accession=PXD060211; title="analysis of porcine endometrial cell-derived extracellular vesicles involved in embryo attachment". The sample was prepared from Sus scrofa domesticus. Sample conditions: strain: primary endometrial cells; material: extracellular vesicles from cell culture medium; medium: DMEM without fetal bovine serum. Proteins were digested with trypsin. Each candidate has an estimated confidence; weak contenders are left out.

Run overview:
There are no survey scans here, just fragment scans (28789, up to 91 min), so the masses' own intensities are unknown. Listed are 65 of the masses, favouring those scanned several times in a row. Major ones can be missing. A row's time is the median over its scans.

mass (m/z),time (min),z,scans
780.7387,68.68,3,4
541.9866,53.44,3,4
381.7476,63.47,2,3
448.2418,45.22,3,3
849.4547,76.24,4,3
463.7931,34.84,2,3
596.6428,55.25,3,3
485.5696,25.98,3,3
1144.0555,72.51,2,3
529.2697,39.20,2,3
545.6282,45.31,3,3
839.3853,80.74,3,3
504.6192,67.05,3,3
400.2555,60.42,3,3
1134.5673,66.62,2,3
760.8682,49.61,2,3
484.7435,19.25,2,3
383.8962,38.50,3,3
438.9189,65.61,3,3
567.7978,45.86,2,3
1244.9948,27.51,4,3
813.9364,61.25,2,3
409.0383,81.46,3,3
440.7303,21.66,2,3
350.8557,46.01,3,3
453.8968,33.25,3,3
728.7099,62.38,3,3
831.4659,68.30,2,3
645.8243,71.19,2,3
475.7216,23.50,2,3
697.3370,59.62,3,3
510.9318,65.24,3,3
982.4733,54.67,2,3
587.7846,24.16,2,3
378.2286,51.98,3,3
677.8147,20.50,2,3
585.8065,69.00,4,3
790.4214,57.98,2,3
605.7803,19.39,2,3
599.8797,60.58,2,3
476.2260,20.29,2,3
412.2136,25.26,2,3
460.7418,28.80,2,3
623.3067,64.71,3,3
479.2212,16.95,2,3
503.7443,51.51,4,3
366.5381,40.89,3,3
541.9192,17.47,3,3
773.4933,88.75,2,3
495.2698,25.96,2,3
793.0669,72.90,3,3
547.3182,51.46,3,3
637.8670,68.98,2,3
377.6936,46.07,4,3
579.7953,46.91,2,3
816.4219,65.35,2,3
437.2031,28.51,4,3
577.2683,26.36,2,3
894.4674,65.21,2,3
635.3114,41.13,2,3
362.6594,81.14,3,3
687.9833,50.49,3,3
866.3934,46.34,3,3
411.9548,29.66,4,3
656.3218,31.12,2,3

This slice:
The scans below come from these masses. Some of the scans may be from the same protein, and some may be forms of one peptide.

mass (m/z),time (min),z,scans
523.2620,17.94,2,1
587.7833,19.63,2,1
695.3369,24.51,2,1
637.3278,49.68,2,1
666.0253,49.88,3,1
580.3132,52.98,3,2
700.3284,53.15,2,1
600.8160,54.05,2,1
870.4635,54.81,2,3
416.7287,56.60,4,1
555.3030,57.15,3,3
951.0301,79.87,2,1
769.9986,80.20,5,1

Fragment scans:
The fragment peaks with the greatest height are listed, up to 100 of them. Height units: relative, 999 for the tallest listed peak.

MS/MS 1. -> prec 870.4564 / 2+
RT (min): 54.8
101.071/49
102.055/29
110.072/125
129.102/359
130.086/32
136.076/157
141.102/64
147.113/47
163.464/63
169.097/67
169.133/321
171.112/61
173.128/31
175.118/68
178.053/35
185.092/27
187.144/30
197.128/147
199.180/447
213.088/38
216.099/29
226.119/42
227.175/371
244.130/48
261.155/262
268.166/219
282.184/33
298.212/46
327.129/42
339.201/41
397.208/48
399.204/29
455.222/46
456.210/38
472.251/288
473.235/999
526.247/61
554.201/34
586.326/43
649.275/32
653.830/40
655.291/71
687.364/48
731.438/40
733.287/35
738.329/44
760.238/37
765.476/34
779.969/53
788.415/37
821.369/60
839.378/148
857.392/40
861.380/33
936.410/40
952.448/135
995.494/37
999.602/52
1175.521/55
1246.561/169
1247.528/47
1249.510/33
Marked peaks:
147.113: y1 +K
261.155: y2 +N
473.235: y4 +PN[Deamidated]
586.326: y5 +I
687.364: y6 +T
788.415: y7 +T
227.175: b2 +LI
298.212: b3 +A
129.102: y1-18
130.086: y1-17
244.130: y2-17
455.222: y4-18
456.210: y4-17
199.180: a2
141.102: int. AP-28
169.097: int. AP
169.133: int. PV-28
171.112: int. VA
185.092: int. PN[Deamidated]-28
197.128: int. PV
213.088: int. PN[Deamidated]
268.166: int. APV
327.129: int. PN[Deamidated]N
339.201: int. APVA
397.208: int. PVAE
526.247: int. PVAEE
655.291: int. PVAEEE
102.055: immonium E
Best match: LIAPVAEEETTIPN[Deamidated]NK (0.95)
Protein: L-lactate dehydrogenase B chain (LDHB, P00336)

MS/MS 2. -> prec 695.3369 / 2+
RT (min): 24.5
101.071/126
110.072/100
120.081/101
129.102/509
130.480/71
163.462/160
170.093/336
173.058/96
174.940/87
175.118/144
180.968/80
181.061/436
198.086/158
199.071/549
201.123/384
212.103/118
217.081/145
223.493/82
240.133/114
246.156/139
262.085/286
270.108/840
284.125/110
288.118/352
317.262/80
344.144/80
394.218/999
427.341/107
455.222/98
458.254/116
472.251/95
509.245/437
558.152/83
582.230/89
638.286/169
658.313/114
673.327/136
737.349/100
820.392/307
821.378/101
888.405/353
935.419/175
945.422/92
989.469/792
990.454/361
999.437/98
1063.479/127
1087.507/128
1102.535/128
Marked peaks:
175.118: y1 +R
246.156: y2 +A
472.251: y4 +PE
673.327: y6 +NS
888.405: y8 +SQ
989.469: y9 +T
1102.535: y10 +I
217.081: b2 +DT
288.118: b3 +A
455.222: y4-17
199.071: b2-18
270.108: b3-18
101.071: immonium Q
Best match: DTAITSQNSPEAR (0.99)
Protein: Transcription elongation factor (TCEA1, A0A287A2F9)

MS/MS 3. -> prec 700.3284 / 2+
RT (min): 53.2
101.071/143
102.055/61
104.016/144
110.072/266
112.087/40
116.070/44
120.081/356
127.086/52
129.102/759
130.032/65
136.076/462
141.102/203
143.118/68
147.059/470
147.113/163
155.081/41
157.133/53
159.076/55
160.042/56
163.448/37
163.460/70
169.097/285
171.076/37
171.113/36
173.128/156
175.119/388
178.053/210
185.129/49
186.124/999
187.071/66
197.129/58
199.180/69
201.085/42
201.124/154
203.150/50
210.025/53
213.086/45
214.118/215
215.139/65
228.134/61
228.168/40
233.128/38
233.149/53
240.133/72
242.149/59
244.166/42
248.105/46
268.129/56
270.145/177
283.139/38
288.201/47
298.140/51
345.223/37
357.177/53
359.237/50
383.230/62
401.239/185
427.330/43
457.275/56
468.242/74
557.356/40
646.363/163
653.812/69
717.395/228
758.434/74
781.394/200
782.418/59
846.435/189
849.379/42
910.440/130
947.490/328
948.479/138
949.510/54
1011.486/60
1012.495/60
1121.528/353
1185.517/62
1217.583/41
Marked peaks:
175.119: y1 +R
288.201: y2 +I
359.237: y3 +A
781.394: y7
910.440: y8 +E
1011.486: y9 +T
1185.517: y10 +C[+71.0371]
214.118: b2 +NV
646.363: y6-64
717.395: y7-64
846.435: y8-64
947.490: y9-64
1121.528: y10-64
186.124: a2
102.055: immonium E
112.087: immonium R-17
120.081: immonium F
1012.495: y9 isotope
Best match: NVC[+71.0371]TEAGM[+15.9949]FAIR with an M+1 precursor (0.70)
Protein: 26S proteasome regulatory subunit 10B (PSMC6, A0A8D0JAD6), if the peptide is right

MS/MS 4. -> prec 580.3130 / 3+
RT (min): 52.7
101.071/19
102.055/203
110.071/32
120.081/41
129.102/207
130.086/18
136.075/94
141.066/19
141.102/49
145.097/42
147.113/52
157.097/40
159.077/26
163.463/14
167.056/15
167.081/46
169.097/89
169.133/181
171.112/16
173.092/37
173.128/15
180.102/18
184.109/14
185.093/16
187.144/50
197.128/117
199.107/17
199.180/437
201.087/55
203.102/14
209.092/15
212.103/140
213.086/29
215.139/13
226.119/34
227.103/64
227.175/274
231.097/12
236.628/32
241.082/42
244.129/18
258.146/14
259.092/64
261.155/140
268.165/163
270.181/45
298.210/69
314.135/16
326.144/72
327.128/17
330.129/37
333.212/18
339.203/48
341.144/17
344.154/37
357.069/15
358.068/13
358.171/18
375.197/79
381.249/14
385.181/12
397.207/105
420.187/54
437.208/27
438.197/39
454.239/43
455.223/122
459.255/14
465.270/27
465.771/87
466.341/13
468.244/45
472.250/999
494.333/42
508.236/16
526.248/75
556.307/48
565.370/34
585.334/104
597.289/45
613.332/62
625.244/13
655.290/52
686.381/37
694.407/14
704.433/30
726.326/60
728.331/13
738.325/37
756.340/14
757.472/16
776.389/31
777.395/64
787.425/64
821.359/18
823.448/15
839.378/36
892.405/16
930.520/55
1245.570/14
Relative to scan 1, this peptide measures about 0.98 Da lighter. Shared peaks include scan 1's b2, b3, y1 and y2. Shifted by that mass: that scan's y4 to 472.250, y5 to 585.334, y6 to 686.381, y7 to 787.425.
Marked peaks:
147.113: y1 +K
261.155: y2 +N
375.197: y3 +N
472.250: y4 +P
236.628: y4^2+
585.334: y5 +I
686.381: y6 +T
787.425: y7 +T
227.175: b2 +LI
298.210: b3 +A
494.333: b5 +PV
565.370: b6 +A
694.407: b7 +E
823.448: b8 +E
129.102: y1-18
130.086: y1-17
244.129: y2-17
358.171: y3-17
454.239: y4-18
455.223: y4-17
199.180: a2
466.341: a5
141.102: int. AP-28
169.097: int. AP
169.133: int. PV-28
171.112: int. VA
173.092: int. AE-28
184.109: int. PN-28
185.093: int. TT-18
187.144: int. TI-28
197.128: int. PV
201.087: int. AE
203.102: int. TT
212.103: int. PN
213.086: int. ET-18
215.139: int. TI
231.097: int. ET
241.082: int. EE-18
259.092: int. EE
268.165: int. APV
326.144: int. PNN
330.129: int. AEE
339.203: int. APVA
381.249: int. IAPV
397.207: int. PVAE
526.248: int. PVAEE
655.290: int. PVAEEE
102.055: immonium E
Best match: LIAPVAEEETTIPNNK (0.99)
Protein: L-lactate dehydrogenase B chain (LDHB, P00336)

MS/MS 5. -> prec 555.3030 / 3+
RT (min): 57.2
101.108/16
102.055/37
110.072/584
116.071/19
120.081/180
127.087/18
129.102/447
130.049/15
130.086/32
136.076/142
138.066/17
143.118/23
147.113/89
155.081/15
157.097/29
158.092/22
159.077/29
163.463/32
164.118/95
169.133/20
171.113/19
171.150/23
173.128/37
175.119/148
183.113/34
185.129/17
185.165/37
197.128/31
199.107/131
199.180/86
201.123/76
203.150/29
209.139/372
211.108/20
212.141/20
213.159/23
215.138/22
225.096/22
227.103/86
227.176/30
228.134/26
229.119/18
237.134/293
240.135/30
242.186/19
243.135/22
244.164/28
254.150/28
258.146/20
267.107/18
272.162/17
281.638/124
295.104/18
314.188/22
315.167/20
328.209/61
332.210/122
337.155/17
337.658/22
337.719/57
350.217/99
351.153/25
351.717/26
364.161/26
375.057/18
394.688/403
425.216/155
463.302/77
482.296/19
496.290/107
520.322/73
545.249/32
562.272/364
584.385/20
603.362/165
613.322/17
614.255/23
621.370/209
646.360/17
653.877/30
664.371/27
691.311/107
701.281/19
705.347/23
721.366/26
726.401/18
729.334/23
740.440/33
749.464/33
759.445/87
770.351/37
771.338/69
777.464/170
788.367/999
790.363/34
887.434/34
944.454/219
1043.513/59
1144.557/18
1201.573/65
Marked peaks:
175.119: y1 +R
425.216: y3 +SY
562.272: y4 +H
281.638: y4^2+
691.311: y5 +E
788.367: y6 +P
394.688: y6^2+
887.434: y7 +V
944.454: y8 +G
1043.513: y9 +V
237.134: b2 +HV
350.217: b3 +L
463.302: b4 +L
520.322: b5 +G
621.370: b6 +T
777.464: b8 +VG
158.092: y1-17
545.249: y4-17
337.155: y5-18^2+
770.351: y6-18
771.338: y6-17
332.210: b3-18
603.362: b6-18
351.717: b7-18^2+
759.445: b8-18
209.139: a2
749.464: a8
129.102: int. VG-28
143.118: int. LG-28
157.097: int. VG
159.077: int. GT
169.133: int. VP-28
171.113: int. LG
173.128: int. TV-28
183.113: int. TV-18
185.165: int. VL-28
197.128: int. VP
199.107: int. PE-28
199.180: int. LL-28
201.123: int. TV
213.159: int. VL
225.096: int. HS
227.103: int. PE
227.176: int. LL
240.135: int. GTV-18
254.150: int. GVP
258.146: int. GTV
267.107: int. EH
272.162: int. LGT
315.167: int. GTVG
364.161: int. PEH
614.255: int. PEHSY
102.055: immonium E
110.072: immonium H
136.076: immonium Y
Best match: HVLLGTVGVPEHSYR (0.99)
Protein: Thy-1 membrane glycoprotein (THY1, A0A287B2P9)

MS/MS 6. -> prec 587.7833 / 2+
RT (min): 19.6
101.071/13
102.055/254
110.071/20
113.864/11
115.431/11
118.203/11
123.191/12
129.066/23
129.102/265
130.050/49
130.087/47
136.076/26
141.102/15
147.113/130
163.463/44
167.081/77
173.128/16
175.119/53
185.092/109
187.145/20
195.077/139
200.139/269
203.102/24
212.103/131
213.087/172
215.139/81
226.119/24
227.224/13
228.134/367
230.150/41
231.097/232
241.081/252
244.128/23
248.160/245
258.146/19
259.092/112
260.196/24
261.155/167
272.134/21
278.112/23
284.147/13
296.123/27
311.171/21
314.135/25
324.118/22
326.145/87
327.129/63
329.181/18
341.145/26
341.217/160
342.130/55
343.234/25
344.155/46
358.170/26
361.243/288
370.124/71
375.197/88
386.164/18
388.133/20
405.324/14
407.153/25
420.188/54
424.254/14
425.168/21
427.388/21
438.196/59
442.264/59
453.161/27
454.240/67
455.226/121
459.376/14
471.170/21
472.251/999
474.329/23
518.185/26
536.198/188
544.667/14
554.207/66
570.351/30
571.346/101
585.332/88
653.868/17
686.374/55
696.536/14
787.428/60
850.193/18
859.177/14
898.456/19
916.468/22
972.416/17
Compared with scan 4, the neutral mass is about 564.37 Da lighter. Recurring here: scan 4's y1, y2, y3, y4, y5, y6 and y7.
Marked peaks:
147.113: y1 +K
261.155: y2 +N
375.197: y3 +N
472.251: y4 +P
585.332: y5 +I
686.374: y6 +T
787.428: y7 +T
916.468: y8 +E
259.092: b2 +EE
388.133: b3 +E
129.102: y1-18
130.087: y1-17
244.128: y2-17
358.170: y3-17
454.240: y4-18
455.226: y4-17
898.456: y8-18
241.081: b2-18
370.124: b3-18
471.170: b4-18
102.055: a1
231.097: a2
185.092: int. TT-18
187.145: int. TI-28
203.102: int. TT
212.103: int. PN
215.139: int. TI
326.145: int. PNN
Best match: EEETTIPNNK (0.99)
Protein: L-lactate dehydrogenase B chain (LDHB, P00336)

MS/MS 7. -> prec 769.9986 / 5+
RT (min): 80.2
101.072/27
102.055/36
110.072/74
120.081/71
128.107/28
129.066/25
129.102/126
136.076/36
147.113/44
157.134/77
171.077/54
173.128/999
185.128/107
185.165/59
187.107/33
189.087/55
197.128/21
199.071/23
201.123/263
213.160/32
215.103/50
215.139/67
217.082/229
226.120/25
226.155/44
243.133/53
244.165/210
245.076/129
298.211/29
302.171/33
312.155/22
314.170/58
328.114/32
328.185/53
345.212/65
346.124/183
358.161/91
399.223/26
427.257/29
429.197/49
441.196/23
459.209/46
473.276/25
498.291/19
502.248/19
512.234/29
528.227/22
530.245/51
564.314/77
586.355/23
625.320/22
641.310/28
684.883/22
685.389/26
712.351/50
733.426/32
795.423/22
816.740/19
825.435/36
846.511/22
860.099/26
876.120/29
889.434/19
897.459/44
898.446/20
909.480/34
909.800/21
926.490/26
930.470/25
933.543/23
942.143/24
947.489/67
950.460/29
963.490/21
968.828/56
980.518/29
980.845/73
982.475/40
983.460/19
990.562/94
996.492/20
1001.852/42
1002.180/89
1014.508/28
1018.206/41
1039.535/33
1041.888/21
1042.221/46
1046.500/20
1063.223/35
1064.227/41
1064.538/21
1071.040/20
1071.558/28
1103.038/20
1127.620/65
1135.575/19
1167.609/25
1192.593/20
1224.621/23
Marked peaks:
147.113: y1 +K
244.165: y2 +P
345.212: y3 +T
473.276: y4 +Q
586.355: y5 +L
733.426: y6 +F
846.511: y7 +L
933.543: y8 +S
990.562: y9 +G
1127.620: y10 +H
564.314: y10^2+
684.883: y12^2+ +LQ
889.434: y15^2+ +M[Oxidation]M[Oxidation]D
982.475: y17^2+ +GE
1046.500: y18^2+ +K
1103.038: y19^2+ +L
1224.621: y21^2+ +DK
816.740: y21^3+
897.459: y23^3+ +LE
930.470: y24^3+ +V
968.828: y25^3+ +D
1001.852: y26^3+ +V
1039.535: y27^3+ +L
1063.223: y28^3+ +A
201.123: b2 +SL
302.171: b3 +T
129.102: y1-18
226.155: y2-18
328.185: y3-17
950.460: y17-64^2+
1014.508: y18-64^2+
528.227: b5-18
641.310: b6-18
712.351: b7-18
825.435: b8-18
173.128: a2
157.134: int. LA-28
185.128: int. LA
185.165: int. LV-28
187.107: int. VD-28
189.087: int. TD-28
197.128: int. LT-18
199.071: int. TD-18
213.160: int. LV
215.103: int. VD
215.139: int. LT
217.082: int. TD
243.133: int. EL
245.076: int. DE
298.211: int. LAL
314.170: int. ELA
328.114: int. TDE-18
346.124: int. TDE
358.161: int. DEL
399.223: int. ALVD
427.257: int. ELAL
429.197: int. DELA
459.209: int. LTDE
101.072: immonium Q
102.055: immonium E
110.072: immonium H
120.081: immonium F
685.389: y12^2+ isotope
1002.180: y26^3+ isotope
Best match: SLTDELALVDVLEDKLKGEM[Oxidation]M[Oxidation]DLQHGSLFLQTPK (0.99)
Protein: L-lactate dehydrogenase B chain (LDHB, P00336)

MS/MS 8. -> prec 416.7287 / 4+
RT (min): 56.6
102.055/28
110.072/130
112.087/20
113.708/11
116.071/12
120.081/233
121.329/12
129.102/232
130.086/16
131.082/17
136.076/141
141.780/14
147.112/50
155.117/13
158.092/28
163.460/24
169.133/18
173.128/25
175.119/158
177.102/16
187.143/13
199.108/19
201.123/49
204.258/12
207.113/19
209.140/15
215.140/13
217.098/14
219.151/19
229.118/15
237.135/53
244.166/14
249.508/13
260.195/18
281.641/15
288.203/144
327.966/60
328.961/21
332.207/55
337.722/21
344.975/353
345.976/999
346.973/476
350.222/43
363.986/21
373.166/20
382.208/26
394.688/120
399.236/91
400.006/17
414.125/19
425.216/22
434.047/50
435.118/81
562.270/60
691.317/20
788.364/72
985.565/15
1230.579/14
The same neutral mass as scan 5, at another charge. Shared peaks include that scan's b3, y1, y3, y4, y4^2+, y5, y6 and y6^2+.
Marked peaks:
175.119: y1 +R
425.216: y3 +SY
562.270: y4 +H
281.641: y4^2+
691.317: y5 +E
788.364: y6 +P
394.688: y6^2+
237.135: b2 +HV
350.222: b3 +L
158.092: y1-17
332.207: b3-18
209.140: a2
102.055: immonium E
110.072: immonium H
112.087: immonium R-17
136.076: immonium Y
Best match: HVLLGTVGVPEHSYR (0.99)
Protein: Thy-1 membrane glycoprotein (THY1, A0A287B2P9)

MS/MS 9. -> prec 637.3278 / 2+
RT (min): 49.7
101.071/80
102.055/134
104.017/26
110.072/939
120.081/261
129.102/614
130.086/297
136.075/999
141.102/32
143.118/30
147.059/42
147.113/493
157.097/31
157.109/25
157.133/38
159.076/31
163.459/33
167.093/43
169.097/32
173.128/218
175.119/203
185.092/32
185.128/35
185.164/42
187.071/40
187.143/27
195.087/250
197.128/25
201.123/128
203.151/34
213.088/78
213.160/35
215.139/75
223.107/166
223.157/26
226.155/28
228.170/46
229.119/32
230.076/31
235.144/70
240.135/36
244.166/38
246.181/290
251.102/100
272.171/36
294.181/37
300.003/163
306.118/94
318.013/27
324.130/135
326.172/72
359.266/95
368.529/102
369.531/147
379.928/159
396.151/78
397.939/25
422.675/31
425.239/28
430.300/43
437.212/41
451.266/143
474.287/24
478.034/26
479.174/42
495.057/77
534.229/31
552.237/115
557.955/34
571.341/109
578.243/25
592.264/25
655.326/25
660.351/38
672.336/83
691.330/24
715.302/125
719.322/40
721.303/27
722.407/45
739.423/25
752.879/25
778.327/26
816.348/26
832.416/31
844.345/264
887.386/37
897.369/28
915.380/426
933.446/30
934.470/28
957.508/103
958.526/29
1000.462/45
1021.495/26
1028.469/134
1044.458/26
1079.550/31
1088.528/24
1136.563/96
Marked peaks:
147.113: y1 +K
246.181: y2 +V
359.266: y3 +I
430.300: y4 +A
722.407: y6 +YE
1079.550: y9 +EID
1136.563: y10 +G
195.087: b2 +HG
324.130: b3 +E
437.212: b4 +I
552.237: b5 +D
715.302: b6 +Y
844.345: b7 +E
422.675: b7^2+
915.380: b8 +A
1028.469: b9 +I
129.102: y1-18
130.086: y1-17
228.170: y2-18
306.118: b3-18
534.229: b5-18
897.369: b8-18
167.093: a2
816.348: a7
887.386: a8
157.133: int. AI-28
159.076: int. GE-28
185.128: int. AI
185.164: int. IV-28
187.071: int. GE
201.123: int. ID-28
213.160: int. IV
229.119: int. ID
479.174: int. DYEA
102.055: immonium E
110.072: immonium H
136.075: immonium Y
Best match: HGEIDYEAIVK (0.99)
Protein: 26S proteasome regulatory subunit 10B (PSMC6, A0A8D0JAD6)

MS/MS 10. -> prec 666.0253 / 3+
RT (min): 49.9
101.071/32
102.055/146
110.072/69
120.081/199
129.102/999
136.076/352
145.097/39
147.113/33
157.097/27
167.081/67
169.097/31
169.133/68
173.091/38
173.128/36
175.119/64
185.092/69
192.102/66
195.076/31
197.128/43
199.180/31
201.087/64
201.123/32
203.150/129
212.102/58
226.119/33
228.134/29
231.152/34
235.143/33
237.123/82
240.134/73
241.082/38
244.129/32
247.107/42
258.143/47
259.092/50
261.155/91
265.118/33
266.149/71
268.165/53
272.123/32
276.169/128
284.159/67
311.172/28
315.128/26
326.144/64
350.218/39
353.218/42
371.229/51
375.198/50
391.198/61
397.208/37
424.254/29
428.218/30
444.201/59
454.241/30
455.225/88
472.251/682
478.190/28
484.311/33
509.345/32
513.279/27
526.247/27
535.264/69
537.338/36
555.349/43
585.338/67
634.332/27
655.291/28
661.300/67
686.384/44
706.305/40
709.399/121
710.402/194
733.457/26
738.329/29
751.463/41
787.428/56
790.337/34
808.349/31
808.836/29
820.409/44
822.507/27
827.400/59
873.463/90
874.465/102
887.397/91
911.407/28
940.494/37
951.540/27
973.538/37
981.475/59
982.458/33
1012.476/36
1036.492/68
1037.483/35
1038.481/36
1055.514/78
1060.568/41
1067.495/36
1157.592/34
Relative to scan 4, this peptide measures about 257.14 Da heavier. Shared peaks include scan 4's y1, y2, y3, y4, y5, y6 and y7. Moved by the same mass: that scan's b2 to 484.311 (b4 here), b3 to 555.349 (b5 here), b5 to 751.463 (b7 here), b6 to 822.507 (b8 here), b7 to 951.540 (b9 here).
Marked peaks:
147.113: y1 +K
261.155: y2 +N
375.198: y3 +N
472.251: y4 +P
585.338: y5 +I
686.384: y6 +T
787.428: y7 +T
258.143: b2 +EK
371.229: b3 +L
484.311: b4 +I
555.349: b5 +A
751.463: b7 +PV
822.507: b8 +A
951.540: b9 +E
129.102: y1-18
244.129: y2-17
454.241: y4-18
455.225: y4-17
240.134: b2-18
353.218: b3-18
537.338: b5-18
733.457: b7-18
102.055: a1
268.165: int. APV
326.144: int. PNN
397.208: int. PVAE
526.247: int. PVAEE
655.291: int. PVAEEE
Best match: EKLIAPVAEEETTIPNNK (0.99)
Protein: L-lactate dehydrogenase B chain (LDHB, P00336)

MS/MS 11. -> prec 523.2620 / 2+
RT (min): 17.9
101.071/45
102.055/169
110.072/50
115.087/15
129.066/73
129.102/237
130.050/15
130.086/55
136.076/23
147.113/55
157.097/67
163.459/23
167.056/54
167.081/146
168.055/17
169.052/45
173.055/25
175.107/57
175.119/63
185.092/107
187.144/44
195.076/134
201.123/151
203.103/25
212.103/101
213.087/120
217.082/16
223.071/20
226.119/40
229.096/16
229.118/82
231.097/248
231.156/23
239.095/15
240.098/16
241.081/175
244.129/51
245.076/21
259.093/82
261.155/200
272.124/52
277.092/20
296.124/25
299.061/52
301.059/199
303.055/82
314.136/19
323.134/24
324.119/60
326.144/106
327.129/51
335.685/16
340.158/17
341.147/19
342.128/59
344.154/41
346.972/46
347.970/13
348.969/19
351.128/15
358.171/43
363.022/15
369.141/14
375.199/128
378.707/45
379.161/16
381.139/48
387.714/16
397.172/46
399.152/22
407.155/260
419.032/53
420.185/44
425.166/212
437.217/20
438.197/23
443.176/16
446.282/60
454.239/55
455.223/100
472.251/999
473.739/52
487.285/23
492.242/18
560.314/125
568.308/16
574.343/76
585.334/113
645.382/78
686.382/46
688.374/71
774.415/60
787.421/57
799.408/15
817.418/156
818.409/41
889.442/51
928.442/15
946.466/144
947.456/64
Compared with scan 6, the neutral mass is about 129.04 Da lighter. Shared peaks include that scan's b2, y1, y2, y3, y4, y5, y6 and y7.
Marked peaks:
147.113: y1 +K
261.155: y2 +N
375.199: y3 +N
472.251: y4 +P
585.334: y5 +I
686.382: y6 +T
787.421: y7 +T
259.093: b2 +EE
129.102: y1-18
130.086: y1-17
244.129: y2-17
358.171: y3-17
454.239: y4-18
455.223: y4-17
568.308: y5-17
241.081: b2-18
342.128: b3-18
443.176: b4-18
102.055: a1
231.097: a2
326.144: int. PNN
Best match: EETTIPNNK (0.99)
Protein: L-lactate dehydrogenase B chain (LDHB, P00336)

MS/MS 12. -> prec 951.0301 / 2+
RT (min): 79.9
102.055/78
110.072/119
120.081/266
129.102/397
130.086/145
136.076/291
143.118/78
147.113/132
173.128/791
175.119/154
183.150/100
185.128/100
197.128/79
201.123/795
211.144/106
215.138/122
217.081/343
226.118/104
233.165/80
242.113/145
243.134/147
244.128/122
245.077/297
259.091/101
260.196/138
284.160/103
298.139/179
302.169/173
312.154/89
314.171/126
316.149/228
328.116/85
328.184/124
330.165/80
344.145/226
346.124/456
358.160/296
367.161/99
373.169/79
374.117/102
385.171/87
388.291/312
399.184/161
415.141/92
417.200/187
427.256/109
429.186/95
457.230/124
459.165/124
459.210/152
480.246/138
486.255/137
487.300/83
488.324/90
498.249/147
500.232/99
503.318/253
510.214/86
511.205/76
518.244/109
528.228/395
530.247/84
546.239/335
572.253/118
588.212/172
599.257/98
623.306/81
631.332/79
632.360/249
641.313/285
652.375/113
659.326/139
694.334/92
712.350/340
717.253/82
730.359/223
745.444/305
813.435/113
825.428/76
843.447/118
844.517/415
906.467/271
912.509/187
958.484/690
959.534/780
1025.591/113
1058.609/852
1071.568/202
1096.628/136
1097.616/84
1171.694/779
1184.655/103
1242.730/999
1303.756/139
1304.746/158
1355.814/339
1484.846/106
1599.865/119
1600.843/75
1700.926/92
Against scan 7, this peptide measures about 1944.91 Da lighter. Shared peaks include that scan's b2, b3 and y1.
Marked peaks:
147.113: y1 +K
260.196: y2 +L
388.291: y3 +K
503.318: y4 +D
632.360: y5 +E
745.444: y6 +L
844.517: y7 +V
959.534: y8 +D
1058.609: y9 +V
1171.694: y10 +L
1242.730: y11 +A
1355.814: y12 +L
1484.846: y13 +E
1599.865: y14 +D
1700.926: y15 +T
201.123: b2 +SL
302.169: b3 +T
417.200: b4 +D
546.239: b5 +E
659.326: b6 +L
730.359: b7 +A
843.447: b8 +L
129.102: y1-18
130.086: y1-17
284.160: b3-18
399.184: b4-18
528.228: b5-18
641.313: b6-18
712.350: b7-18
825.428: b8-18
173.128: a2
518.244: a5
631.332: a6
185.128: int. LA
197.128: int. LT-18
215.138: int. LT
217.081: int. TD
243.134: int. EL
244.128: int. DK
245.077: int. DE
312.154: int. LTD-18
314.171: int. ELA
328.116: int. TDE-18
328.184: int. LVD
330.165: int. LTD
346.124: int. TDE
358.160: int. DEL
373.169: int. EDK
427.256: int. ELAL
457.230: int. DVLE
459.210: int. LTDE
486.255: int. LEDK
102.055: immonium E
Best match: SLTDELALVDVLEDKLK (0.99)
Protein: L-lactate dehydrogenase B chain (LDHB, P00336)

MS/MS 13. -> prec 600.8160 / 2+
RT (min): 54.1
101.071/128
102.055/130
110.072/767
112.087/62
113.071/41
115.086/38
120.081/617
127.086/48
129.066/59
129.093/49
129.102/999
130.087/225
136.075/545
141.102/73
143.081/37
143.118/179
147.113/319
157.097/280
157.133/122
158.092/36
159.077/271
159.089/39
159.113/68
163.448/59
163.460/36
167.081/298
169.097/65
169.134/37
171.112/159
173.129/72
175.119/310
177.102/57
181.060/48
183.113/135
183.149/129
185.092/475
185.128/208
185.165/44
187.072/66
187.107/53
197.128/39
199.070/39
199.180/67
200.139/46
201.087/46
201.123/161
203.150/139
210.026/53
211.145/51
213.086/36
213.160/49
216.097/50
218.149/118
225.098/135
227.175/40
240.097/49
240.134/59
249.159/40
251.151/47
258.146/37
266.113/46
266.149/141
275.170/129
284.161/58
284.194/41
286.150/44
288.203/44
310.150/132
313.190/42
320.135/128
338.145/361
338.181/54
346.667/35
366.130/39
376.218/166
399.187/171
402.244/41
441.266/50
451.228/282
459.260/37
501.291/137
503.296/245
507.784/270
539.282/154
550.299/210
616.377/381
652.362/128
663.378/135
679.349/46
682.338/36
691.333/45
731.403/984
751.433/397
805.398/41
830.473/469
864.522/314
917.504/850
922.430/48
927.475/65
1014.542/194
Marked peaks:
175.119: y1 +R
288.203: y2 +I
402.244: y3 +N
503.296: y4 +T
616.377: y5 +I
731.403: y6 +D
830.473: y7 +V
917.504: y8 +S
459.260: y8^2+
507.784: y9^2+ +P
187.072: b2 +DA
158.092: y1-17
266.113: b3-18
159.077: a2
266.149: int. PSV-18
284.161: int. PSV
399.187: int. PSVD
112.087: immonium R-17
Best match: DAPSVDITNIR (0.99)
Protein: Transketolase (TKT, A0A8D2BKD7)

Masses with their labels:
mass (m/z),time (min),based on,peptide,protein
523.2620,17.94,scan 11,EETTIPNNK,LDHB
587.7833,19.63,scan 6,EEETTIPNNK,LDHB
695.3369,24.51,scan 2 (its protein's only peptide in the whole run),DTAITSQNSPEAR,TCEA1 (rests on one peptide)
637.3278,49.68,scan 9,HGEIDYEAIVK,PSMC6
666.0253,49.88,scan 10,EKLIAPVAEEETTIPNNK,LDHB
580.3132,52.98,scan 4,LIAPVAEEETTIPNNK,LDHB
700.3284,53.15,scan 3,NVC[+71.0371]TEAGM[+15.9949]FAIR with an M+1 precursor (uncertain),"PSMC6, if the peptide is right"
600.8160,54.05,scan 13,DAPSVDITNIR,TKT
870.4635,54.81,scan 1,LIAPVAEEETTIPN[Deamidated]NK,LDHB
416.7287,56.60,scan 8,HVLLGTVGVPEHSYR,THY1
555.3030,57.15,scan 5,HVLLGTVGVPEHSYR,THY1
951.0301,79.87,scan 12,SLTDELALVDVLEDKLK,LDHB
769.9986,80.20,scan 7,SLTDELALVDVLEDKLKGEM[Oxidation]M[Oxidation]DLQHGSLFLQTPK,LDHB

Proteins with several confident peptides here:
- Scans 1, 4, 6, 7, 10, 11 and 12: 6 peptides of L-lactate dehydrogenase B chain (LDHB, P00336). These scans cover residues 6-23 and 44-77 of its 334 residues.